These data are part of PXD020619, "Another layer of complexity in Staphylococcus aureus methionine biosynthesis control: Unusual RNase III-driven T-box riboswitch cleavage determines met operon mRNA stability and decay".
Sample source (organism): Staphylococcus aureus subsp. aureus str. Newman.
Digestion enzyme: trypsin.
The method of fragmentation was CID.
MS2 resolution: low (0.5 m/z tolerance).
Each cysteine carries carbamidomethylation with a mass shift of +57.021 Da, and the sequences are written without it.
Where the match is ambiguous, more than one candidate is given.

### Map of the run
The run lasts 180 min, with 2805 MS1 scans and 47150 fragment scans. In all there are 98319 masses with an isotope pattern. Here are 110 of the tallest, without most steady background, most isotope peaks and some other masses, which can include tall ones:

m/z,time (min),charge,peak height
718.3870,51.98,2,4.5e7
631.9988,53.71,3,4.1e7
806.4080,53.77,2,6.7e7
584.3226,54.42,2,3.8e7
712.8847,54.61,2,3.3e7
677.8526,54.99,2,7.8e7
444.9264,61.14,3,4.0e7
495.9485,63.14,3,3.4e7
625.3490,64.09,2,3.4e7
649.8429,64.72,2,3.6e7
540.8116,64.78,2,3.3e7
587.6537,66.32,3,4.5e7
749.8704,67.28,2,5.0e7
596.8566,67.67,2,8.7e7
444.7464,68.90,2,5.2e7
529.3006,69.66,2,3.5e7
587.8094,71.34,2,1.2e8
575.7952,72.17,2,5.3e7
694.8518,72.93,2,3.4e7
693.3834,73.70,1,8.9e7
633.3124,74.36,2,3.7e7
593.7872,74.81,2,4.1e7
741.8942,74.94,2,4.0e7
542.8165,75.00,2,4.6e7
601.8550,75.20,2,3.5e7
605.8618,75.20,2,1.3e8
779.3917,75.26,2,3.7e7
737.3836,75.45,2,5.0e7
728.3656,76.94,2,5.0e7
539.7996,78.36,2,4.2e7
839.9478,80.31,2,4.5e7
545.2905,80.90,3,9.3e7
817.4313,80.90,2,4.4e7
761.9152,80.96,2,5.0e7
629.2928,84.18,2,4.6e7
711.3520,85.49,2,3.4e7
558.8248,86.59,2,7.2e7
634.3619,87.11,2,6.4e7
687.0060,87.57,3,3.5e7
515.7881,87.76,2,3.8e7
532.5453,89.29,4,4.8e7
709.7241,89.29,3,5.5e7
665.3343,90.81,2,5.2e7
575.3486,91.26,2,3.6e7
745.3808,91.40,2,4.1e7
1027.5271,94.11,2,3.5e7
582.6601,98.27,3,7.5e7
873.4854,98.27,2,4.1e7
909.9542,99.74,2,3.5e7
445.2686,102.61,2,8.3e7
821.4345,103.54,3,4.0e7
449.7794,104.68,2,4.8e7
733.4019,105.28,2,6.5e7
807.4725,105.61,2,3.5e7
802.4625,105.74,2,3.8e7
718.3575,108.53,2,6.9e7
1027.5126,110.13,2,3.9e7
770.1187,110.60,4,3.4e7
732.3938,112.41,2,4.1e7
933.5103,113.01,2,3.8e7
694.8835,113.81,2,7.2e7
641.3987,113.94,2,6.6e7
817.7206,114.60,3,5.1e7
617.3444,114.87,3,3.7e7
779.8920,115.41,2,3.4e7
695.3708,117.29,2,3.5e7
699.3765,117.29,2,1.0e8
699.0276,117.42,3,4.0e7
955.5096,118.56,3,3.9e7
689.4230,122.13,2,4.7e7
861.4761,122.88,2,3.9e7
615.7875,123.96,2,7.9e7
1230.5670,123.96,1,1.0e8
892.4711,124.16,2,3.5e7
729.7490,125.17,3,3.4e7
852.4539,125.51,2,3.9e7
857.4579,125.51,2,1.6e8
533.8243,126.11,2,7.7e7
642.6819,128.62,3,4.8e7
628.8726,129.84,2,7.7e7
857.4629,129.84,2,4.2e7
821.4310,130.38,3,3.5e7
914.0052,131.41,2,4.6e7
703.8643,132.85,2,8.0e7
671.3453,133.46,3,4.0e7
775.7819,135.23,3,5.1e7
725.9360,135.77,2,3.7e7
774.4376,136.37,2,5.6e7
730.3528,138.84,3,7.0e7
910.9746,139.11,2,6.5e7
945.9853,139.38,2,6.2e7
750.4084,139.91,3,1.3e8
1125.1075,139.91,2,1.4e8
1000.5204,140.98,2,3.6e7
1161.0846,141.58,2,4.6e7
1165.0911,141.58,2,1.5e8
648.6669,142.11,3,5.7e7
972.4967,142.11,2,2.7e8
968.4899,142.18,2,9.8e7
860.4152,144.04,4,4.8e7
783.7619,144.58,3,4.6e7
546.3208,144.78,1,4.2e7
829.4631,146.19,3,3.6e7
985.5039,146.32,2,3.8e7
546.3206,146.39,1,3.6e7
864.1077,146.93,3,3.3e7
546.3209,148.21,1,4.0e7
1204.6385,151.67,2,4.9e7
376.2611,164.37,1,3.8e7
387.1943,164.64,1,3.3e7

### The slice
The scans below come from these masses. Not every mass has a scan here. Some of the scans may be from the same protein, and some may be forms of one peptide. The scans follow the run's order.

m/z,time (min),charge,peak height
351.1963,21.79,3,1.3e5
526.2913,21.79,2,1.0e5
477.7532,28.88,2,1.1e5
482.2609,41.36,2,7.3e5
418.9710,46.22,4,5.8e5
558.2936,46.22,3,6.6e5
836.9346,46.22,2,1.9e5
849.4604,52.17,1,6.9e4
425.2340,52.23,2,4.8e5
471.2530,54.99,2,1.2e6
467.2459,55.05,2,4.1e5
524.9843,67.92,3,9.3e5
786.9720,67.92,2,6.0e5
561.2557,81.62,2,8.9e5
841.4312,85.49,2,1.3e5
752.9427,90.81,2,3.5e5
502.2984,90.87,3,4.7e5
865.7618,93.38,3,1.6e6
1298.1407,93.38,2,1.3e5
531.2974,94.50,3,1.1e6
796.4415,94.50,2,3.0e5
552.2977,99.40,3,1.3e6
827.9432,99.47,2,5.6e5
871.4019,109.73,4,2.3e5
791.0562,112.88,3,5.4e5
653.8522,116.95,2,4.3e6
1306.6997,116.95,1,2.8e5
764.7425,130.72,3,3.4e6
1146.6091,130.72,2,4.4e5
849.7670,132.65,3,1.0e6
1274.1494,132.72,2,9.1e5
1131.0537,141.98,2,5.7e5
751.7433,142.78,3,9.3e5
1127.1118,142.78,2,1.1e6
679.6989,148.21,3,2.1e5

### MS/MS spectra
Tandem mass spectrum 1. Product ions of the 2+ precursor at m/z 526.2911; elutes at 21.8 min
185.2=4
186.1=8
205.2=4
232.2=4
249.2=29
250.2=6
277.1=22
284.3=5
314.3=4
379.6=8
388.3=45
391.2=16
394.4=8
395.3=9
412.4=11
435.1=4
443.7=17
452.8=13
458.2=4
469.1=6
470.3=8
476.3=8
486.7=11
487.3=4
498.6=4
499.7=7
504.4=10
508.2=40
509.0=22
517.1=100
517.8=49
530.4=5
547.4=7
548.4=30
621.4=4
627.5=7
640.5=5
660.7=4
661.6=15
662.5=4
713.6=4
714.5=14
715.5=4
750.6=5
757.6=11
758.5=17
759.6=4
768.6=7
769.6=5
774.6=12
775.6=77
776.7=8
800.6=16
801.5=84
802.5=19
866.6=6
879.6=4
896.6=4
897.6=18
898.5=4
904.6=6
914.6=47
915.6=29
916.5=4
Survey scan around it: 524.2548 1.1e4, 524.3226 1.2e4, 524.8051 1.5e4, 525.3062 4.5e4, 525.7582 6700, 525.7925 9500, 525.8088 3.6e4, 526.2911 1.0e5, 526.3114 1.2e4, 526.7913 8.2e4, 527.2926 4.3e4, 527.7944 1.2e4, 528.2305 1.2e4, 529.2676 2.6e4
Peptide matches:
1) FENLK[Label:13C(6)15N(2)]QEK[Label:13C(6)15N(2)]	99%
Protein: Probable glycine dehydrogenase (decarboxylating) subunit 2 (gcvPB, A6QH79)
Ions assigned:
* 249.2 = a2
* 277.1 = b2
* 284.3 = y2
* 388.3 = y6^2
* 391.2 = b3
* 394.4 = y3-H2O
* 395.3 = y3-NH3
* 412.4 = y3
* 452.8 = y7^2
* 487.3 = b4-NH3
* 504.4 = b4
* 517.1 = precursor-H2O^2
* 530.4 = y4-H2O
* 548.4 = y4
* 640.5 = b5
* 661.6 = y5
* 662.5 = y5 isotope
* 750.6 = b6-H2O
* 757.6 = y6-H2O
* 758.5 = y6-NH3
* 759.6 = y6-NH3 isotope
* 768.6 = b6
* 769.6 = b6 isotope
* 775.6 = y6
* 776.7 = y6 isotope
* 879.6 = b7-H2O
* 897.6 = b7
* 898.5 = b7 isotope
* 904.6 = y7

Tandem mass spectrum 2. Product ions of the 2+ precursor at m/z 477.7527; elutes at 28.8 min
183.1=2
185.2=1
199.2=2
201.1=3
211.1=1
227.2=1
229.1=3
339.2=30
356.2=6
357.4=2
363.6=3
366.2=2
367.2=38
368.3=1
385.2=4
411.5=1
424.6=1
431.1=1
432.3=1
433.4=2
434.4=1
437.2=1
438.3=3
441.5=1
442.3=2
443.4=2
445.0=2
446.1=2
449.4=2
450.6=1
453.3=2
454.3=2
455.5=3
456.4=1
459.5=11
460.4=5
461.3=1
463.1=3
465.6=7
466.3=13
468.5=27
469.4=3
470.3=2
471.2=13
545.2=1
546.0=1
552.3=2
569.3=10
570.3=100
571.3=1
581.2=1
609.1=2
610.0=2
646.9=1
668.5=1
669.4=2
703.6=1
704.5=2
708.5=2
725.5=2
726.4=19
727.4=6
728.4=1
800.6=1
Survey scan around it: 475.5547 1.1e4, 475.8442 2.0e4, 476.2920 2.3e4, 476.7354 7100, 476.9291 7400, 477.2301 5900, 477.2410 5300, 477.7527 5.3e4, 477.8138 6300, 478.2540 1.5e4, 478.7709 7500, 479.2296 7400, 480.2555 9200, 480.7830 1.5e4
Peptide matches:
1) EVGVVDSGGK[Label:13C(6)15N(2)]	99%
Protein: Uncharacterized protein SAV1226 (SAV1226, Q99UP2)
Ions assigned:
* 201.1 = a2
* 229.1 = b2
* 339.2 = y4-NH3
* 356.2 = y4
* 357.4 = y4 isotope
* 363.6 = y8^2
* 367.2 = b4-H2O
* 368.3 = b4-H2O isotope
* 385.2 = b4
* 454.3 = y5-NH3
* 466.3 = b5-H2O
* 468.5 = precursor-H2O^2
* 471.2 = y5
* 570.3 = y6
* 571.3 = y6 isotope
* 726.4 = y8
* 727.4 = y8 isotope

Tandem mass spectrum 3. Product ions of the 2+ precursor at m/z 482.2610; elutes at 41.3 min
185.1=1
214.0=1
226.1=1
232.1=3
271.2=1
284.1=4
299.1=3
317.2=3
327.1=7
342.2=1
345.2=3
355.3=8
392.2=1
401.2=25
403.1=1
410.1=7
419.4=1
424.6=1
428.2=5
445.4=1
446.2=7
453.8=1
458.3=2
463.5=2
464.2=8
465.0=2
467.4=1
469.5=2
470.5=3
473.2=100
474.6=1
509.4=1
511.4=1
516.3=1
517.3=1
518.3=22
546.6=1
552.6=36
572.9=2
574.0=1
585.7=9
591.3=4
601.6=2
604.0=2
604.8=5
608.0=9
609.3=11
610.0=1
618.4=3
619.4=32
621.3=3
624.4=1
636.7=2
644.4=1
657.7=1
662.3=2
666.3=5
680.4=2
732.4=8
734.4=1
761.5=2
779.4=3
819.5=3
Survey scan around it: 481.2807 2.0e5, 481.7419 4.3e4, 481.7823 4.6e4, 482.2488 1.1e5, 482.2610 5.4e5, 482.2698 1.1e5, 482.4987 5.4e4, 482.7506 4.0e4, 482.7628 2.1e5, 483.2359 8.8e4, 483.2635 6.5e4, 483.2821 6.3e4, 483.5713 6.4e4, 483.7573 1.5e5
Peptide matches:
1) SGSLTYAVR[Label:13C(6)15N(4)]	99%
Protein: Uncharacterized protein SAV1226 (SAV1226, Q99UP2)
Ions assigned:
* 232.1 = b3
* 284.1 = y2
* 317.2 = a4
* 327.1 = b4-H2O
* 345.2 = b4
* 355.3 = y3
* 401.2 = y7-H2O^2
* 428.2 = b5-H2O
* 446.2 = b5
* 473.2 = precursor-H2O^2
* 518.3 = y4
* 591.3 = b6-H2O
* 609.3 = b6
* 619.4 = y5
* 680.4 = b7
* 732.4 = y6
* 779.4 = b8
* 819.5 = y7

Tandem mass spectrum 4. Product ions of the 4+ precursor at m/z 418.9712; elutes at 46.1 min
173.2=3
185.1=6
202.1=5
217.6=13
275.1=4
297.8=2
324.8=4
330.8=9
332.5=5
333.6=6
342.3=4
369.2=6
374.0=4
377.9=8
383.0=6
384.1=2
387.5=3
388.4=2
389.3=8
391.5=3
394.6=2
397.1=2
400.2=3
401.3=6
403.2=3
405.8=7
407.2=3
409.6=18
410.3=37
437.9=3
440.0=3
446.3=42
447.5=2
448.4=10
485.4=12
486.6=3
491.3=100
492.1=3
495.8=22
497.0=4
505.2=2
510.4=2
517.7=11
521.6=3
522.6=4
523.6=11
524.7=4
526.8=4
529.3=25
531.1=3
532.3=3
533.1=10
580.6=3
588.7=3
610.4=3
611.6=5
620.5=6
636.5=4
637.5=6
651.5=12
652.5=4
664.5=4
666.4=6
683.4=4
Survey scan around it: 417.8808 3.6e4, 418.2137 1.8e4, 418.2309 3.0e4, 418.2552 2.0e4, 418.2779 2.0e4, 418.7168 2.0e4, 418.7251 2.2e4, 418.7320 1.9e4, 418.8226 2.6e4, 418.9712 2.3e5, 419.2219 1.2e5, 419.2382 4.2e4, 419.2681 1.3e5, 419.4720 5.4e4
Peptide matches:
1) SNER[Label:13C(6)15N(4)]GEVNIDDLK[Label:13C(6)15N(2)]R[Label:13C(6)15N(4)]	99%
Protein: Probable glycine dehydrogenase (decarboxylating) subunit 2 (gcvPB, A6QH79)
Ions assigned:
* 202.1 = b2
* 217.6 = y3^2
* 330.8 = y8^3 or b3
* 389.3 = y6^2
* 446.3 = y7^2
* 448.4 = y11^3 or b8^2
* 491.3 = y12^3
* 495.8 = y8^2
* 529.3 = y13^3
* 664.5 = y5
* 683.4 = b6

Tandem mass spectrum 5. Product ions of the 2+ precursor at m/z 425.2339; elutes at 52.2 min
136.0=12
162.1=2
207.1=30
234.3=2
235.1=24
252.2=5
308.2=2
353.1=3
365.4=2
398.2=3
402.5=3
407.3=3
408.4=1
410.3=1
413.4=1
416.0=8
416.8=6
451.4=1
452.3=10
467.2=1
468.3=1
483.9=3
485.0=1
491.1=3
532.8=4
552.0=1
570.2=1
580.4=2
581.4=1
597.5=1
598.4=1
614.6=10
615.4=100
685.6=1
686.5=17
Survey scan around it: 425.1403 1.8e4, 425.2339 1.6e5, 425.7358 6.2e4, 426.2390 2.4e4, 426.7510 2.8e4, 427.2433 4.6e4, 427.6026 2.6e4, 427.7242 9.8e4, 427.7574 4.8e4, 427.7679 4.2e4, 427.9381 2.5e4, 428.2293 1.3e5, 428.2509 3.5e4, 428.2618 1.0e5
Peptide matches:
1) YAYSLPK[Label:13C(6)15N(2)]	99%
Protein: Probable glycine dehydrogenase (decarboxylating) subunit 2 (gcvPB, A6QH79)
Ions assigned:
* 207.1 = a2
* 235.1 = b2
* 252.2 = y2
* 308.2 = y5^2
* 398.2 = b3
* 416.0 = precursor-H2O^2
* 452.3 = y4
* 580.4 = b5-H2O
* 615.4 = y5
* 686.5 = y6

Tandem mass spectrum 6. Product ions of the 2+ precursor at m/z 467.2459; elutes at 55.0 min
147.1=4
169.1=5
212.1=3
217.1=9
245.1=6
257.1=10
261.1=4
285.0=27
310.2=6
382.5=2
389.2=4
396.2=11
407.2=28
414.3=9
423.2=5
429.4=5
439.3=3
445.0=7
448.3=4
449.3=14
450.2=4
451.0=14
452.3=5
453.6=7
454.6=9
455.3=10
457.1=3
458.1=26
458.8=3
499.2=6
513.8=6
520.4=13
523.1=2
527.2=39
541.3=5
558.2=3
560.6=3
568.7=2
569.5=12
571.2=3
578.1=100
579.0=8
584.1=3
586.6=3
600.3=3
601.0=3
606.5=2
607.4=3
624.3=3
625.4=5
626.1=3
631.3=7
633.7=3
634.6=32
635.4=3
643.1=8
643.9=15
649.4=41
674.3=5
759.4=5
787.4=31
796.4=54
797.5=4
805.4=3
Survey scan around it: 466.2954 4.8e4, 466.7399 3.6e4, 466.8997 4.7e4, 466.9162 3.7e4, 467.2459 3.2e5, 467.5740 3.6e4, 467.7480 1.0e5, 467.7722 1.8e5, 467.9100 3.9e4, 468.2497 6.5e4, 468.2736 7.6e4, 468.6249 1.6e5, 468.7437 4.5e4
Peptide matches:
1) HFEIPYK	99%
Protein: Probable glycine dehydrogenase (decarboxylating) subunit 2 (gcvPB, A6QH79)
Ions assigned:
* 147.1 = y1
* 257.1 = a2
* 285.0 = b2
* 310.2 = y2
* 389.2 = y3-H2O
* 396.2 = b3-H2O
* 407.2 = y3
* 414.3 = b3
* 458.1 = precursor-H2O^2
* 520.4 = y4
* 527.2 = b4
* 624.3 = b5
* 631.3 = y5-H2O
* 649.4 = y5
* 759.4 = a6
* 787.4 = b6
* 796.4 = y6
* 797.5 = y6 isotope

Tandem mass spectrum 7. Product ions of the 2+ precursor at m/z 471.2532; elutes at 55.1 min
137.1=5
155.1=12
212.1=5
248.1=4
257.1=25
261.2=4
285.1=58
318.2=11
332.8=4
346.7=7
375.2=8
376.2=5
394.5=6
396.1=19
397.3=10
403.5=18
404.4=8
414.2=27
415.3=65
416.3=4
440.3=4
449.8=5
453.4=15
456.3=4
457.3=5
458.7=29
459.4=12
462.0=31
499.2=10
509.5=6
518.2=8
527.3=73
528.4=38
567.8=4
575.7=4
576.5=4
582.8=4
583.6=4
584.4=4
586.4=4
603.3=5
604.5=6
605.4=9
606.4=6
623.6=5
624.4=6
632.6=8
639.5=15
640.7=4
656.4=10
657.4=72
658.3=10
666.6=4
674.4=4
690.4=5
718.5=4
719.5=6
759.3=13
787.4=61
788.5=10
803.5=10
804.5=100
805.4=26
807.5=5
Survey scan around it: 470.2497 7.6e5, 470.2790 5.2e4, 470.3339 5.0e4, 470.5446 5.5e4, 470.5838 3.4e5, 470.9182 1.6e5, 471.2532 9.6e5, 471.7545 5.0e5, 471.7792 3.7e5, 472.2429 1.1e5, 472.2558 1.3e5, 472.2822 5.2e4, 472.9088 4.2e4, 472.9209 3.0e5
Against scan 6, this peptide measures about 8.01 Da heavier. Recurring here: scan 6's b2, b3, b4, b5 and b6. Shifted by that mass: that scan's y1 to 155.1, y2 to 318.2, y3 to 415.3, y4 to 528.4, y5 to 657.4.
Peptide matches:
1) HFEIPYK[Label:13C(6)15N(2)]	99%
Protein: Probable glycine dehydrogenase (decarboxylating) subunit 2 (gcvPB, A6QH79)
Ions assigned:
* 155.1 = y1
* 257.1 = a2
* 285.1 = b2
* 318.2 = y2
* 396.1 = b3-H2O
* 414.2 = b3
* 415.3 = y3
* 416.3 = y3 isotope
* 462.0 = precursor-H2O^2
* 499.2 = a4
* 527.3 = b4
* 528.4 = y4
* 624.4 = b5
* 657.4 = y5
* 658.3 = y5 isotope
* 787.4 = b6
* 788.5 = b6 isotope
* 804.5 = y6
* 805.4 = y6 isotope

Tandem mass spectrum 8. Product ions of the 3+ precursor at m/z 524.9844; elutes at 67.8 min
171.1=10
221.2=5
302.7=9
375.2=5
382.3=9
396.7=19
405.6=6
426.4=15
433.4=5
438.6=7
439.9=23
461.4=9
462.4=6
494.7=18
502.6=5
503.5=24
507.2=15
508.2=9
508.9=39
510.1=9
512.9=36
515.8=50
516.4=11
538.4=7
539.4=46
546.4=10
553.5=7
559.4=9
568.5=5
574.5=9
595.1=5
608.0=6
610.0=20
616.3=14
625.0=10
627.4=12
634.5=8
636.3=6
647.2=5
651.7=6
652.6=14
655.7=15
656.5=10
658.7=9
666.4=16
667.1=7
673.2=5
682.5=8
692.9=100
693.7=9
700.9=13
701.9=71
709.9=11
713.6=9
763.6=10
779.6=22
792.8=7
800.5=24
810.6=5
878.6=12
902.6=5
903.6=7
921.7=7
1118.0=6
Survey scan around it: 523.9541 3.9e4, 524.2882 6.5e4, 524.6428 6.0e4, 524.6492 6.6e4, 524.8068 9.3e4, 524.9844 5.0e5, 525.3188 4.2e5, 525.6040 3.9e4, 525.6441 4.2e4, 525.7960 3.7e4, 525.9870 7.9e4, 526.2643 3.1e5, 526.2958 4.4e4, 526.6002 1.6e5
Peptide matches:
1) AVMK[Label:13C(6)15N(2)]PVEGTILTVAK[Label:13C(6)15N(2)]	99%
Protein: Uncharacterized protein SAV1226 (SAV1226, Q99UP2)
Ions assigned:
* 171.1 = b2
* 382.3 = b7^2
* 426.4 = y4
* 461.4 = b9^2 or y9-H2O^2
* 508.9 = b10-H2O^2
* 539.4 = y5
* 559.4 = y11-H2O^2
* 568.5 = y11^2
* 574.5 = b11^2
* 625.0 = b12^2
* 636.3 = y12^2
* 652.6 = y6
* 701.9 = y13^2
* 709.9 = b14^2
* 763.6 = b7
* 810.6 = y8
* 903.6 = b9-H2O

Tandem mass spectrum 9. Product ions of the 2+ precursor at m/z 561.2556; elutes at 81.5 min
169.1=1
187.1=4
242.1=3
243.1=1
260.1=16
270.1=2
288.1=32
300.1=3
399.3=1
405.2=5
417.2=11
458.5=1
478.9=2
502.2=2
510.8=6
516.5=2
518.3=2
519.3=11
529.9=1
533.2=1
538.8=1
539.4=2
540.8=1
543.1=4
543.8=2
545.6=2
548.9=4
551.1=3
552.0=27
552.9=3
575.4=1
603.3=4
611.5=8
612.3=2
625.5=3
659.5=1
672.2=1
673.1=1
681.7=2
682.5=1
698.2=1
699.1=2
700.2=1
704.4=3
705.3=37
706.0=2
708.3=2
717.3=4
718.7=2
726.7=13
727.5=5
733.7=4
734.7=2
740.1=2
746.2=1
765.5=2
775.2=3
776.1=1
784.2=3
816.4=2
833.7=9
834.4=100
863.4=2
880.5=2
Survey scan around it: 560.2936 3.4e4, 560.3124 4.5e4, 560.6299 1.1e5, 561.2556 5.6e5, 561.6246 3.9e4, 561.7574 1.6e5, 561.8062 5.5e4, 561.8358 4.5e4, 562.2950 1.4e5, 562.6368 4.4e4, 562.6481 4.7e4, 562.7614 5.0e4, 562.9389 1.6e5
Peptide matches:
1) TWEWNYGR[Label:13C(6)15N(4)]	99%
Protein: a variant or close relative of Lipoate--protein ligase 1 (SAV1028, A0A0H3JR16)
Ions assigned:
* 242.1 = y2
* 260.1 = a2
* 270.1 = b2-H2O
* 288.1 = b2
* 405.2 = y3
* 417.2 = b3
* 510.8 = y7^2
* 519.3 = y4
* 552.0 = precursor-H2O^2
* 603.3 = b4
* 705.3 = y5
* 717.3 = b5
* 816.4 = y6-H2O
* 834.4 = y6
* 863.4 = b6-NH3

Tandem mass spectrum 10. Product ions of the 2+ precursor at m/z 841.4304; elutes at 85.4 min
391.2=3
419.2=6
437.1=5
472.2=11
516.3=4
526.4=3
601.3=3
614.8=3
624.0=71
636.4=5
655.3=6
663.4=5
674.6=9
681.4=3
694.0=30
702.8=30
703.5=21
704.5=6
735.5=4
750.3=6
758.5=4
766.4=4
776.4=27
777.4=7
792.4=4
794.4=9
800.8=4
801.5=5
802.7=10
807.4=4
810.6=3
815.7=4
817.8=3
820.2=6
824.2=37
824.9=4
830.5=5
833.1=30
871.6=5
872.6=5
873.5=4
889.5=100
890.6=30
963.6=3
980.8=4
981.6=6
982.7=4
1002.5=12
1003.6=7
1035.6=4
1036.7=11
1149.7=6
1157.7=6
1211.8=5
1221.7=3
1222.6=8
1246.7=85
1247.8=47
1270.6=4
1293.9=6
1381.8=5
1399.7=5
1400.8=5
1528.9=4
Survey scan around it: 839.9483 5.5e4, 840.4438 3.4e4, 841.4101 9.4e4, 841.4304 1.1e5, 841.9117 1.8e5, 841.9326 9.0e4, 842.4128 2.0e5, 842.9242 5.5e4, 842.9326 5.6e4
Peptide matches:
1) LYIAGEYAVTEPGYK[Label:13C(6)15N(2)]	98%
Protein: phosphomevalonate kinase (mvaK2, A0A0H3K785)
Ions assigned:
* 472.2 = y4
* 601.3 = y5
* 703.5 = y13^2
* 792.4 = b7-H2O
* 801.5 = y7
* 1035.6 = y9
* 1221.7 = y11

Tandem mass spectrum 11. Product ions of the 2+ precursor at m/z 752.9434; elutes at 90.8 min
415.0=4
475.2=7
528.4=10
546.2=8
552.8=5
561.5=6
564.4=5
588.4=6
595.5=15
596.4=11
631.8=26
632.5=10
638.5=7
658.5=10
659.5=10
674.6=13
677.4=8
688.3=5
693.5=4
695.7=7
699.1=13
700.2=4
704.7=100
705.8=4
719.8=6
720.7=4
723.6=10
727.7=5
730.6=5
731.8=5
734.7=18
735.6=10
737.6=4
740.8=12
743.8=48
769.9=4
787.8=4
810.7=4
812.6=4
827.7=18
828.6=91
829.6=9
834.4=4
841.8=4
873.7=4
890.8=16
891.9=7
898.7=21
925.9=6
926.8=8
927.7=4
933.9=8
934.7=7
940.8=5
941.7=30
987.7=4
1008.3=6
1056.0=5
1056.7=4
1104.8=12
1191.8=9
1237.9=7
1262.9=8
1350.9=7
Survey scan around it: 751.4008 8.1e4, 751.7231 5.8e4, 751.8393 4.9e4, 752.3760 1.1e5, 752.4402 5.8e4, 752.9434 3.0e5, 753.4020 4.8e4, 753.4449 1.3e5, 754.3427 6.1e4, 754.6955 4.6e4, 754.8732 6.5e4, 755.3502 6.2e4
Peptide matches:
1) ELASYLPK[Label:13C(6)15N(2)]PMVIK[Label:13C(6)15N(2)]	99%
Protein: Probable glycine dehydrogenase (decarboxylating) subunit 2 (gcvPB, A6QH79)
Ions assigned:
* 415.0 = y7^2
* 564.4 = b5
* 595.5 = y5
* 677.4 = b6
* 743.8 = precursor-H2O^2
* 828.6 = y7
* 829.6 = y7 isotope
* 941.7 = y8
* 1104.8 = y9
* 1191.8 = y10
* 1237.9 = b11
* 1262.9 = y11
* 1350.9 = b12

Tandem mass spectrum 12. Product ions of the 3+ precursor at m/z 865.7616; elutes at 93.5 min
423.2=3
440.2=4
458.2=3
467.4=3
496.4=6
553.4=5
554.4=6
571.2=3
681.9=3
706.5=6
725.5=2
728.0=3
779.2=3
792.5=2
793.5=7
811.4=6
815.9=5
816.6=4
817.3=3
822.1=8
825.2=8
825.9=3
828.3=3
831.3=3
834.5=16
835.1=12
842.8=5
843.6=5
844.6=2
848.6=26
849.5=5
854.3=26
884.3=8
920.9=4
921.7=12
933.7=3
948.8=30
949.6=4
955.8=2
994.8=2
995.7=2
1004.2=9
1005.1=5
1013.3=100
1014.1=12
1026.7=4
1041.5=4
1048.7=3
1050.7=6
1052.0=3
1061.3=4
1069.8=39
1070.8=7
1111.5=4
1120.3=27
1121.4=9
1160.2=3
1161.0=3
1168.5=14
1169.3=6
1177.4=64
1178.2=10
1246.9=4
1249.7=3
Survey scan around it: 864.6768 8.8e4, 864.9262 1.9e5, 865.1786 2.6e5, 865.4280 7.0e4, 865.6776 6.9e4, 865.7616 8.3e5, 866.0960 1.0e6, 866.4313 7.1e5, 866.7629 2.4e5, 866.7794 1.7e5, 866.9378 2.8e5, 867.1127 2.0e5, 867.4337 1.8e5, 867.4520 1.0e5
Peptide matches:
1) NQNTIEEVNQTYIDAHNIDVVR[Label:13C(6)15N(4)]	90%
Protein: Lipoate--protein ligase 1 (SAV1028, A0A0H3JR16)
Ions assigned:
* 440.2 = b4-H2O
* 458.2 = b4
* 571.2 = b5
* 725.5 = y6
* 811.4 = b7-H2O
* 834.5 = y14^2
* 884.3 = y15^2
* 933.7 = y8
* 948.8 = y16^2
* 1004.2 = y17-H2O^2
* 1013.3 = y17^2
* 1048.7 = y9
* 1069.8 = y18^2
* 1120.3 = y19^2
* 1168.5 = y20-H2O^2 or y20-NH3^2
* 1177.4 = y20^2

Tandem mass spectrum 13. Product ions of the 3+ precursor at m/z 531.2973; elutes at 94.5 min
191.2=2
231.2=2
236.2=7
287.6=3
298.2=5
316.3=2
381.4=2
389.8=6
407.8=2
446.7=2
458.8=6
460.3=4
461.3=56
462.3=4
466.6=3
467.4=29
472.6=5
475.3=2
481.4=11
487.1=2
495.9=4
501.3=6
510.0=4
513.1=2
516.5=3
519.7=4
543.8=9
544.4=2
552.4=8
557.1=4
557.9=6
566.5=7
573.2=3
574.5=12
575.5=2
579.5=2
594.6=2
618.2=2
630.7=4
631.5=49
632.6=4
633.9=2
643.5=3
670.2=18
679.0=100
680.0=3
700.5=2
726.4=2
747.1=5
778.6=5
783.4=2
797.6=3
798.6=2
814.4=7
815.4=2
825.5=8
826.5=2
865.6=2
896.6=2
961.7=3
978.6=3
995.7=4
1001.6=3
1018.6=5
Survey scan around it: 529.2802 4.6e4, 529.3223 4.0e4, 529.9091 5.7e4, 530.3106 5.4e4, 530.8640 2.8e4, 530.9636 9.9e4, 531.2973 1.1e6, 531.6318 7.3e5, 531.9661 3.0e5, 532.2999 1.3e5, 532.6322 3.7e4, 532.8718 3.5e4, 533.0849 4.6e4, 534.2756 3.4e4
Peptide matches:
1) VK[Label:13C(6)15N(2)]PFYGNFGIYLR[Label:13C(6)15N(4)]	99%
Protein: Probable glycine dehydrogenase (decarboxylating) subunit 2 (gcvPB, A6QH79)
Ions assigned:
* 236.2 = b2
* 298.2 = y2
* 389.8 = y6^2
* 461.3 = y3
* 475.3 = y8^2
* 481.4 = b8^2
* 510.0 = b9^2
* 566.5 = b10^2
* 574.5 = y4
* 575.5 = y4 isotope
* 631.5 = y5
* 632.6 = y5 isotope
* 643.5 = b5
* 670.2 = y11-H2O^2
* 679.0 = y11^2
* 700.5 = b6
* 747.1 = y12^2
* 778.6 = y6
* 814.4 = b7
* 815.4 = b7 isotope
* 1018.6 = b9

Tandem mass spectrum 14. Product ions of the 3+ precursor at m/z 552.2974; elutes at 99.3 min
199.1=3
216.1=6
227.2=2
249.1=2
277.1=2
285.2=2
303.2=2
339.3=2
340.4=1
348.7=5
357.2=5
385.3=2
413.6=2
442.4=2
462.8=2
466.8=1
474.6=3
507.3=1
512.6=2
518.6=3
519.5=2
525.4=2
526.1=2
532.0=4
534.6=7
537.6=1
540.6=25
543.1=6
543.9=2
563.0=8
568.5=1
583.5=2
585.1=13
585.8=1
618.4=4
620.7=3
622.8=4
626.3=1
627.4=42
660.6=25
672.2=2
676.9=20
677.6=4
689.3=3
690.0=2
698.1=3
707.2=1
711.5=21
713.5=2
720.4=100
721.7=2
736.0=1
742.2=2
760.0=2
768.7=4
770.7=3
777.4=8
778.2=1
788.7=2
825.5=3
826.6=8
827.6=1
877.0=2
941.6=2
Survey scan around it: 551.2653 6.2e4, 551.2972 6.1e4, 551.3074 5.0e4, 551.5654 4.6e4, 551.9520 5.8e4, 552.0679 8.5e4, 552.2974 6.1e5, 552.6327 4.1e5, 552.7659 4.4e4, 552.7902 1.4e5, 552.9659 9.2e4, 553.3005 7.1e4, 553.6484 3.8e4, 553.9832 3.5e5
Peptide matches:
1) TNSVESLLDDK[Label:13C(6)15N(2)]FIR[Label:13C(6)15N(4)]	99%
Protein: Probable glycine dehydrogenase (decarboxylating) subunit 2 (gcvPB, A6QH79)
Ions assigned:
* 199.1 = b2-NH3
* 216.1 = b2
* 357.2 = b7-H2O^2
* 462.8 = y7^2
* 563.0 = y9^2
* 618.4 = b6
* 627.4 = y10^2
* 676.9 = y11^2
* 711.5 = y12-H2O^2
* 720.4 = y12^2
* 777.4 = y13^2

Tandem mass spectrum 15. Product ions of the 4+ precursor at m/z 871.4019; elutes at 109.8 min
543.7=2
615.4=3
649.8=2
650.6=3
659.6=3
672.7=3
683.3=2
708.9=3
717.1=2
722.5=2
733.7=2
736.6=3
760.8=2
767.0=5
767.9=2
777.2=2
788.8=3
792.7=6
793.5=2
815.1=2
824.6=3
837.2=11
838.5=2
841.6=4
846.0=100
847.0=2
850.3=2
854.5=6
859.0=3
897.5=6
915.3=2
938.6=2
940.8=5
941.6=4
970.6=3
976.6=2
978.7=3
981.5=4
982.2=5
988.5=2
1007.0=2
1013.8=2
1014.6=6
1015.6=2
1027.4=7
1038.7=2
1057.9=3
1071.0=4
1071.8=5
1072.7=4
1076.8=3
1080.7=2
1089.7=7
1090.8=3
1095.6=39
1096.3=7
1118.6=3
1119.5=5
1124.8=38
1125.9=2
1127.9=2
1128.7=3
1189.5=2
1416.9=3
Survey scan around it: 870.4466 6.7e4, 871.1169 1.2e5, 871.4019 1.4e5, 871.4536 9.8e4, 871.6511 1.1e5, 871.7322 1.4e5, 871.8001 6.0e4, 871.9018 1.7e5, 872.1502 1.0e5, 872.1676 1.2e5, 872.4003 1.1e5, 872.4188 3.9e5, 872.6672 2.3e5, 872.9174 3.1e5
Peptide matches:
1) ISGGGAVYHDTGNLNFSFITDDDGNSFHNFQK[Label:13C(6)15N(2)]	85%
Protein: Lipoate--protein ligase 1 (SAV1028, A0A0H3JR16)
Ions assigned:
* 846.0 = b17^2
* 915.3 = y7
* 1071.0 = y18^2

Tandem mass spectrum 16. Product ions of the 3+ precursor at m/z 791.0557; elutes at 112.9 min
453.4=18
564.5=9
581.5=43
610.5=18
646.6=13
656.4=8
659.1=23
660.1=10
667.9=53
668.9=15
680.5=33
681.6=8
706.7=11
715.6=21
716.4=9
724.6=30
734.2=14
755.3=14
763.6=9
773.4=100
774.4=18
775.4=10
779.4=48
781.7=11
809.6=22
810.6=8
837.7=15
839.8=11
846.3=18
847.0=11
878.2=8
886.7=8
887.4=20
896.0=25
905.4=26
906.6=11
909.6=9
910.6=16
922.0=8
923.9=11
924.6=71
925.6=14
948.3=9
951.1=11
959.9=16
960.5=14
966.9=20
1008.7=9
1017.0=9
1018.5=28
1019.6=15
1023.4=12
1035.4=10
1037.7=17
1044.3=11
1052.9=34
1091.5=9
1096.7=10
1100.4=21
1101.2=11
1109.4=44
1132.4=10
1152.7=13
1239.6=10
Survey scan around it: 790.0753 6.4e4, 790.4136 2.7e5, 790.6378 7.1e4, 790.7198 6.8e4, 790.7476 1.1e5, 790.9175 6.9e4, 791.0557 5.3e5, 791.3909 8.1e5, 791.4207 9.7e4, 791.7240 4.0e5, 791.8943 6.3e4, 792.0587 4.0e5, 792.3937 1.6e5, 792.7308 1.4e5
Peptide matches:
1) MFSHGTLMLNSDLDEVQNALK[Label:13C(6)15N(2)]	99%
Protein: Lipoate--protein ligase 1 (SAV1028, A0A0H3JR16)
Ions assigned:
* 453.4 = y4
* 564.5 = y5-NH3
* 581.5 = y5
* 610.5 = b11^2
* 667.9 = b12^2
* 680.5 = y6
* 681.6 = y6 isotope
* 724.6 = b13^2
* 734.2 = y13^2
* 809.6 = y7
* 810.6 = y7 isotope
* 896.0 = b16^2
* 905.4 = b8
* 924.6 = y8
* 925.6 = y8 isotope
* 951.1 = b17-H2O^2
* 1017.0 = b18^2
* 1018.5 = b9
* 1019.6 = b9 isotope
* 1037.7 = y9
* 1052.9 = b19^2
* 1109.4 = b20^2
* 1152.7 = y10
* 1239.6 = y11

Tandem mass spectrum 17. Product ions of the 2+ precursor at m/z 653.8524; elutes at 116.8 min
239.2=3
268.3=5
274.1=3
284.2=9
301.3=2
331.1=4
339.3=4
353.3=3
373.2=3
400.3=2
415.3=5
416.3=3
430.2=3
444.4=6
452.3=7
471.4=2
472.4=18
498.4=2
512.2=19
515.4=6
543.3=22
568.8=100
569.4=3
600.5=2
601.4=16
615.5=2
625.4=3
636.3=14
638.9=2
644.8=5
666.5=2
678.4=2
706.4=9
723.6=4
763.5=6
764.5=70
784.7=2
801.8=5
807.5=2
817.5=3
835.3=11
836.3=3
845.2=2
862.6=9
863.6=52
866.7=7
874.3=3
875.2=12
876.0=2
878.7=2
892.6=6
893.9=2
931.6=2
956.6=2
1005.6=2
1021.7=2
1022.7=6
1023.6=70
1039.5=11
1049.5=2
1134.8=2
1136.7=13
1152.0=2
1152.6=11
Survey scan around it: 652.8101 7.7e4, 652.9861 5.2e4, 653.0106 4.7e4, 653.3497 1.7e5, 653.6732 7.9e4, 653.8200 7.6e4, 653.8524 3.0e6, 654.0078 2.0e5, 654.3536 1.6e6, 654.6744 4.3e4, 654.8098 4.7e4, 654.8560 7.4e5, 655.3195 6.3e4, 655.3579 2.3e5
Peptide matches:
1) GLLCVYEGFLK[Label:13C(6)15N(2)]	99%
Protein: Uncharacterized protein SAV1226 (SAV1226, Q99UP2)
Ions assigned:
* 268.3 = y2
* 284.2 = b3
* 301.3 = y5^2
* 415.3 = y3
* 444.4 = b4
* 472.4 = y4
* 512.2 = y8^2
* 515.4 = a5
* 543.3 = b5
* 568.8 = y9^2
* 601.4 = y5
* 625.4 = y10^2
* 678.4 = a6
* 706.4 = b6
* 764.5 = y6
* 807.5 = a7
* 817.5 = b7-H2O
* 835.3 = b7
* 836.3 = b7 isotope
* 863.6 = y7
* 892.6 = b8
* 1021.7 = b9-H2O
* 1023.6 = y8
* 1039.5 = b9
* 1136.7 = y9
* 1152.6 = b10

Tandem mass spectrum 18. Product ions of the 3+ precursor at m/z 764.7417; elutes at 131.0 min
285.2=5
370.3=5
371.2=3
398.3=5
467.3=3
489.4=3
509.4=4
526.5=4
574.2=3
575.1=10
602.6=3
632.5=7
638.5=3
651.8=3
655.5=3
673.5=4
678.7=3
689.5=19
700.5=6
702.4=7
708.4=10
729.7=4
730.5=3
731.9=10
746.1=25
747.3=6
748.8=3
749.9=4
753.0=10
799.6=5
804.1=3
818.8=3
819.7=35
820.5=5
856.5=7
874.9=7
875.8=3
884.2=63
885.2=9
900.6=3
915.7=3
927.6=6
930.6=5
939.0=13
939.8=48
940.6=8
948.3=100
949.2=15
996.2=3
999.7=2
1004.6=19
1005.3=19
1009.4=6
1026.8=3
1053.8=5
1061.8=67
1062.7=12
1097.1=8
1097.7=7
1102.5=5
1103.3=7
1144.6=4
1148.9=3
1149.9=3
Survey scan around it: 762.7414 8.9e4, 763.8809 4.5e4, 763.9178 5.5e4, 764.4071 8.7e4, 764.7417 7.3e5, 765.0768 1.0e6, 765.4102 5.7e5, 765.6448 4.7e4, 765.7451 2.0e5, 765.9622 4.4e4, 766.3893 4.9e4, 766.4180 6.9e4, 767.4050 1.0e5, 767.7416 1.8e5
Peptide matches:
1) VANIQEFLNDPLEIEEFK[Label:13C(6)15N(2)]K[Label:13C(6)15N(2)]	99%
Protein: Lipoate--protein ligase 1 (SAV1028, A0A0H3JR16)
Ions assigned:
* 285.2 = b3
* 398.3 = b4
* 575.1 = y9^2
* 655.5 = b6
* 689.5 = y11^2
* 708.4 = y17^3
* 731.9 = y18^3
* 746.1 = y12^2
* 819.7 = y13^2
* 884.2 = y14^2
* 915.7 = b8
* 939.0 = y15-H2O^2
* 948.3 = y15^2
* 1004.6 = y16^2
* 1061.8 = y17^2
* 1097.1 = y18^2
* 1144.6 = b10

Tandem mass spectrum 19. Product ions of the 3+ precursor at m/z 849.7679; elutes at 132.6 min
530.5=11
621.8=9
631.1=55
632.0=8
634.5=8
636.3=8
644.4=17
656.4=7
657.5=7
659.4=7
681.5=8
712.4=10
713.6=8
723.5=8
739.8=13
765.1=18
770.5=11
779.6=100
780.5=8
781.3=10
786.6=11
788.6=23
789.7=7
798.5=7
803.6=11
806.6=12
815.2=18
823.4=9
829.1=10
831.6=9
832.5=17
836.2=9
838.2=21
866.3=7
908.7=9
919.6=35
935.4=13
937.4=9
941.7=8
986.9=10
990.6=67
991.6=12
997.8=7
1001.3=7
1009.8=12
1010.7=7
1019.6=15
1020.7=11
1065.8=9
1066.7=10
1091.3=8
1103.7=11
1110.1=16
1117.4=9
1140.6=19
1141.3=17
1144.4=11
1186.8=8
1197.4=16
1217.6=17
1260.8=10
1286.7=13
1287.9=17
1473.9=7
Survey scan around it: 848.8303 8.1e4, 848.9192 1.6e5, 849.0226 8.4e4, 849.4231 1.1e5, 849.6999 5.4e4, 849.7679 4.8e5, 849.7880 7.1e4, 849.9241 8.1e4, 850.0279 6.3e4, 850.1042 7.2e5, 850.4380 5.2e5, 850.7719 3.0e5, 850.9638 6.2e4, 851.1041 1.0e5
Peptide matches:
1) FISNNNITDPTLNLAMEEYVLK[Label:13C(6)15N(2)]	99%
Protein: Lipoate--protein ligase 1 (SAV1028, A0A0H3JR16)
Ions assigned:
* 530.5 = y4
* 659.4 = y5
* 765.1 = y13^2
* 770.5 = y6-H2O or b14-H2O^2
* 779.6 = b14^2
* 788.6 = y6
* 789.7 = y6 isotope
* 803.6 = b7
* 815.2 = b15^2
* 919.6 = y7
* 990.6 = y8
* 1009.8 = b18^2
* 1019.6 = b9
* 1020.7 = b9 isotope
* 1091.3 = b19^2
* 1103.7 = y9
* 1140.6 = b20^2
* 1144.4 = y20^2
* 1197.4 = b21^2
* 1217.6 = b11 or y10

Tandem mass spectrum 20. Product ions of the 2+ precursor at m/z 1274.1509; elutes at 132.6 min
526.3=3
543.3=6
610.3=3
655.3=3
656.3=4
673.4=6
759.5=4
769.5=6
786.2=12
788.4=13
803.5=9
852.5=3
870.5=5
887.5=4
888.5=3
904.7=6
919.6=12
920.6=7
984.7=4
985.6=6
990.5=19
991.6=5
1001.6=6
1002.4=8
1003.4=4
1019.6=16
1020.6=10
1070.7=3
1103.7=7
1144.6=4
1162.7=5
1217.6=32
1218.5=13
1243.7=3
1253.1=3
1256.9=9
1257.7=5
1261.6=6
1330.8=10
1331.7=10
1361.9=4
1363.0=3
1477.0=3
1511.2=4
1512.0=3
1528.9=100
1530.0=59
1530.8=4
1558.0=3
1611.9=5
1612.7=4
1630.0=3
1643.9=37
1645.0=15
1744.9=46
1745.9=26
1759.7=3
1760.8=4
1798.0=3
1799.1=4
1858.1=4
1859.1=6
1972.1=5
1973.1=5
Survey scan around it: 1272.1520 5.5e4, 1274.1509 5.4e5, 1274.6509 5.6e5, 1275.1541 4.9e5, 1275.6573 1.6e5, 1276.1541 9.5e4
Same neutral mass as scan 19, in a different charge state and at about the same time. Recurring here: scan 19's b7, b9, y6, y7, y8 and y9.
Peptide matches:
1) FISNNNITDPTLNLAMEEYVLK[Label:13C(6)15N(2)]	99%
Protein: Lipoate--protein ligase 1 (SAV1028, A0A0H3JR16)
Ions assigned:
* 673.4 = b6-NH3
* 786.2 = b7-NH3
* 788.4 = y6
* 803.5 = b7
* 887.5 = b8-NH3
* 904.7 = b8
* 919.6 = y7
* 920.6 = y7 isotope
* 990.5 = y8
* 1001.6 = b9-H2O
* 1002.4 = b9-NH3
* 1003.4 = b9-NH3 isotope
* 1019.6 = b9
* 1020.6 = b9 isotope
* 1103.7 = y9
* 1217.6 = y10 or b11
* 1330.8 = y11 or b12
* 1512.0 = y13-NH3
* 1528.9 = y13
* 1530.0 = y13 isotope
* 1558.0 = b14
* 1611.9 = b15-NH3
* 1612.7 = b15-NH3 isotope
* 1643.9 = y14
* 1645.0 = y14 isotope
* 1744.9 = y15
* 1745.9 = y15 isotope
* 1858.1 = y16
* 1972.1 = y17
* 1973.1 = y17 isotope

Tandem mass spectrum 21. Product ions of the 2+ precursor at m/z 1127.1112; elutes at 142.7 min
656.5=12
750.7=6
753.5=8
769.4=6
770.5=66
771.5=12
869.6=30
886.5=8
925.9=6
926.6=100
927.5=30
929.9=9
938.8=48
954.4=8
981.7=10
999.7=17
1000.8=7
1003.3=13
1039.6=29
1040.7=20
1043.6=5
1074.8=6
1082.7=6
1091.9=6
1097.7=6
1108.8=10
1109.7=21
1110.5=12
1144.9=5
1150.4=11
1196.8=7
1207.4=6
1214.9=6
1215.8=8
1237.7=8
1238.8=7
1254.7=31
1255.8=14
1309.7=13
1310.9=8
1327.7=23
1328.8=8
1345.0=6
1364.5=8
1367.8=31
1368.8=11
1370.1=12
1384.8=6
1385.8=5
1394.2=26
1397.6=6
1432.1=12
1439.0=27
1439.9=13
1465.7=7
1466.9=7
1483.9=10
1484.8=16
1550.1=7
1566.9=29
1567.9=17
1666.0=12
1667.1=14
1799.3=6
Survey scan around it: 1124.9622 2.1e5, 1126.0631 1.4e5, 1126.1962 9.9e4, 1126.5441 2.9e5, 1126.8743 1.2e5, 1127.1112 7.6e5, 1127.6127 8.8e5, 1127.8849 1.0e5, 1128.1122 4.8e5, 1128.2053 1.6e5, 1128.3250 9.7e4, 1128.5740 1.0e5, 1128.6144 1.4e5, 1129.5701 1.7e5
Peptide matches:
1) FTEPIVQALQSLGVNAELTGR[Label:13C(6)15N(4)]	99%
Protein: Lipoate--protein ligase 1 (SAV1028, A0A0H3JR16)
Ions assigned:
* 656.5 = y6
* 753.5 = y7-NH3
* 770.5 = y7
* 771.5 = y7 isotope
* 869.6 = y8 or b8-NH3
* 886.5 = b8
* 926.6 = y9
* 927.5 = y9 isotope
* 938.8 = y18^2
* 981.7 = b9-H2O
* 999.7 = b9
* 1000.8 = b9 isotope
* 1003.3 = y19^2
* 1039.6 = y10
* 1040.7 = y10 isotope
* 1109.7 = b10-H2O or y11-NH3
* 1196.8 = b11-H2O
* 1214.9 = b11
* 1237.7 = y12-NH3
* 1238.8 = y12-NH3 isotope
* 1254.7 = y12
* 1255.8 = y12 isotope
* 1367.8 = y13
* 1368.8 = y13 isotope
* 1384.8 = b13
* 1385.8 = b13 isotope
* 1439.0 = y14
* 1439.9 = y14 isotope
* 1465.7 = b14-H2O
* 1466.9 = b14-NH3
* 1483.9 = b14
* 1566.9 = y15
* 1567.9 = y15 isotope
* 1666.0 = y16
* 1667.1 = y16 isotope

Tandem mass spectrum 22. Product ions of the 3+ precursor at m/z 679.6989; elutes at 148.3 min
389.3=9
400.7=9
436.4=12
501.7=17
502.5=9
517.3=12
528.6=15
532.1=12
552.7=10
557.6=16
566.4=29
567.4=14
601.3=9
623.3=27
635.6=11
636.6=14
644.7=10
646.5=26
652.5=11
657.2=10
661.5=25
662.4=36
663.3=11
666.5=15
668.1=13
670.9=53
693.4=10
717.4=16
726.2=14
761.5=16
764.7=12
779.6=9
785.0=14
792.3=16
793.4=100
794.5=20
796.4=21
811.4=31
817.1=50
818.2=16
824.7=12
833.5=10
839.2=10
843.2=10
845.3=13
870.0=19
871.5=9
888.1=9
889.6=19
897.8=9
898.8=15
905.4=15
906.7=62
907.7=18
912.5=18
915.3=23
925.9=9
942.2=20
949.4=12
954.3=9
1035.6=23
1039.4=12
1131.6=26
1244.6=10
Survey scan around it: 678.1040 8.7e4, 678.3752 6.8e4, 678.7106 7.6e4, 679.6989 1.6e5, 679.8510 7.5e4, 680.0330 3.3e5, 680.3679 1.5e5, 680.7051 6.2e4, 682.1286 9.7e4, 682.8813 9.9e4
Peptide matches:
1) QLNYVVTAIEIFEQYAK[Label:13C(6)15N(2)]	99%
Protein: phosphomevalonate kinase (mvaK2, A0A0H3K785)
Ions assigned:
* 389.3 = y3
* 501.7 = b9^2
* 517.3 = y4
* 601.3 = b5-NH3 or y10-H2O^2
* 646.5 = y5
* 717.4 = b6
* 793.4 = y6
* 794.5 = y6 isotope
* 898.8 = y15^2
* 906.7 = b15^2 or y7
* 942.2 = b16^2
* 1035.6 = y8
* 1131.6 = b10
* 1244.6 = b11

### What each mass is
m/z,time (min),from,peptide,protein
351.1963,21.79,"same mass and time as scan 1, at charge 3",FENLK[Label:13C(6)15N(2)]QEK[Label:13C(6)15N(2)],gcvPB
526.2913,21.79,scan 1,FENLK[Label:13C(6)15N(2)]QEK[Label:13C(6)15N(2)],gcvPB
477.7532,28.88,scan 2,EVGVVDSGGK[Label:13C(6)15N(2)],SAV1226
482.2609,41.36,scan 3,SGSLTYAVR[Label:13C(6)15N(4)],SAV1226
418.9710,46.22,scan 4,SNER[Label:13C(6)15N(4)]GEVNIDDLK[Label:13C(6)15N(2)]R[Label:13C(6)15N(4)],gcvPB
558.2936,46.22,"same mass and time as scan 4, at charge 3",SNER[Label:13C(6)15N(4)]GEVNIDDLK[Label:13C(6)15N(2)]R[Label:13C(6)15N(4)],gcvPB
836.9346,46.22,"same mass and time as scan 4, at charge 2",SNER[Label:13C(6)15N(4)]GEVNIDDLK[Label:13C(6)15N(2)]R[Label:13C(6)15N(4)],gcvPB
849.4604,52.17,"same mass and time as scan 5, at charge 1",YAYSLPK[Label:13C(6)15N(2)],gcvPB
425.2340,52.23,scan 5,YAYSLPK[Label:13C(6)15N(2)],gcvPB
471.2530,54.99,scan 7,HFEIPYK[Label:13C(6)15N(2)],gcvPB
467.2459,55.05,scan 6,HFEIPYK,gcvPB
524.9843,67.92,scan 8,AVMK[Label:13C(6)15N(2)]PVEGTILTVAK[Label:13C(6)15N(2)],SAV1226
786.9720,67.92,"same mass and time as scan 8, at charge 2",AVMK[Label:13C(6)15N(2)]PVEGTILTVAK[Label:13C(6)15N(2)],SAV1226
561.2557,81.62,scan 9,TWEWNYGR[Label:13C(6)15N(4)],a variant or close relative of SAV1028
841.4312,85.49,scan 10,LYIAGEYAVTEPGYK[Label:13C(6)15N(2)],mvaK2
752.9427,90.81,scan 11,ELASYLPK[Label:13C(6)15N(2)]PMVIK[Label:13C(6)15N(2)],gcvPB
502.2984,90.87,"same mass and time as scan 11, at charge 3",ELASYLPK[Label:13C(6)15N(2)]PMVIK[Label:13C(6)15N(2)],gcvPB
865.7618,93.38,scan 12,NQNTIEEVNQTYIDAHNIDVVR[Label:13C(6)15N(4)],SAV1028
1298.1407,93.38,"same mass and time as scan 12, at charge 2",NQNTIEEVNQTYIDAHNIDVVR[Label:13C(6)15N(4)],SAV1028
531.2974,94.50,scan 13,VK[Label:13C(6)15N(2)]PFYGNFGIYLR[Label:13C(6)15N(4)],gcvPB
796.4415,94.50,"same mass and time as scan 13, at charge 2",VK[Label:13C(6)15N(2)]PFYGNFGIYLR[Label:13C(6)15N(4)],gcvPB
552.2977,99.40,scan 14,TNSVESLLDDK[Label:13C(6)15N(2)]FIR[Label:13C(6)15N(4)],gcvPB
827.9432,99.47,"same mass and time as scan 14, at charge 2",TNSVESLLDDK[Label:13C(6)15N(2)]FIR[Label:13C(6)15N(4)],gcvPB
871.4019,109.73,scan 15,ISGGGAVYHDTGNLNFSFITDDDGNSFHNFQK[Label:13C(6)15N(2)],SAV1028
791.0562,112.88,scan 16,MFSHGTLMLNSDLDEVQNALK[Label:13C(6)15N(2)],SAV1028
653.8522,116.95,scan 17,GLLCVYEGFLK[Label:13C(6)15N(2)],SAV1226
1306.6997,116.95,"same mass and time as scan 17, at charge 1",GLLCVYEGFLK[Label:13C(6)15N(2)],SAV1226
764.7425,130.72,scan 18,VANIQEFLNDPLEIEEFK[Label:13C(6)15N(2)]K[Label:13C(6)15N(2)],SAV1028
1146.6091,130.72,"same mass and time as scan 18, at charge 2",VANIQEFLNDPLEIEEFK[Label:13C(6)15N(2)]K[Label:13C(6)15N(2)],SAV1028
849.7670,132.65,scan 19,FISNNNITDPTLNLAMEEYVLK[Label:13C(6)15N(2)],SAV1028
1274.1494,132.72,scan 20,FISNNNITDPTLNLAMEEYVLK[Label:13C(6)15N(2)],SAV1028
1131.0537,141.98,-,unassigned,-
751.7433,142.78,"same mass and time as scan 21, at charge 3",FTEPIVQALQSLGVNAELTGR[Label:13C(6)15N(4)],SAV1028
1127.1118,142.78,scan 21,FTEPIVQALQSLGVNAELTGR[Label:13C(6)15N(4)],SAV1028
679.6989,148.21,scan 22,QLNYVVTAIEIFEQYAK[Label:13C(6)15N(2)],mvaK2

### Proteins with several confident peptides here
- Scans 1, 4, 5, 6, 7, 11, 13 and 14: 7 peptides of Probable glycine dehydrogenase (decarboxylating) subunit 2 (gcvPB, A6QH79). These scans cover residues 18-24, 29-42, 192-205, 294-306, 324-336, 370-376 and 483-490 of its 490 residues.
- Scans 2, 3, 8 and 17: 4 peptides of Uncharacterized protein SAV1226 (SAV1226, Q99UP2). These scans cover residues 123-137, 180-200 and 446-454 of its 548 residues.
- Scans 9, 12, 15, 16, 18, 19, 20 and 21: 7 peptides of Lipoate--protein ligase 1 (SAV1028, A0A0H3JR16) or of its close relatives.
- Scans 10 and 22: 2 peptides of phosphomevalonate kinase (mvaK2, A0A0H3K785). These scans cover residues 10-24 and 77-93 of its 358 residues.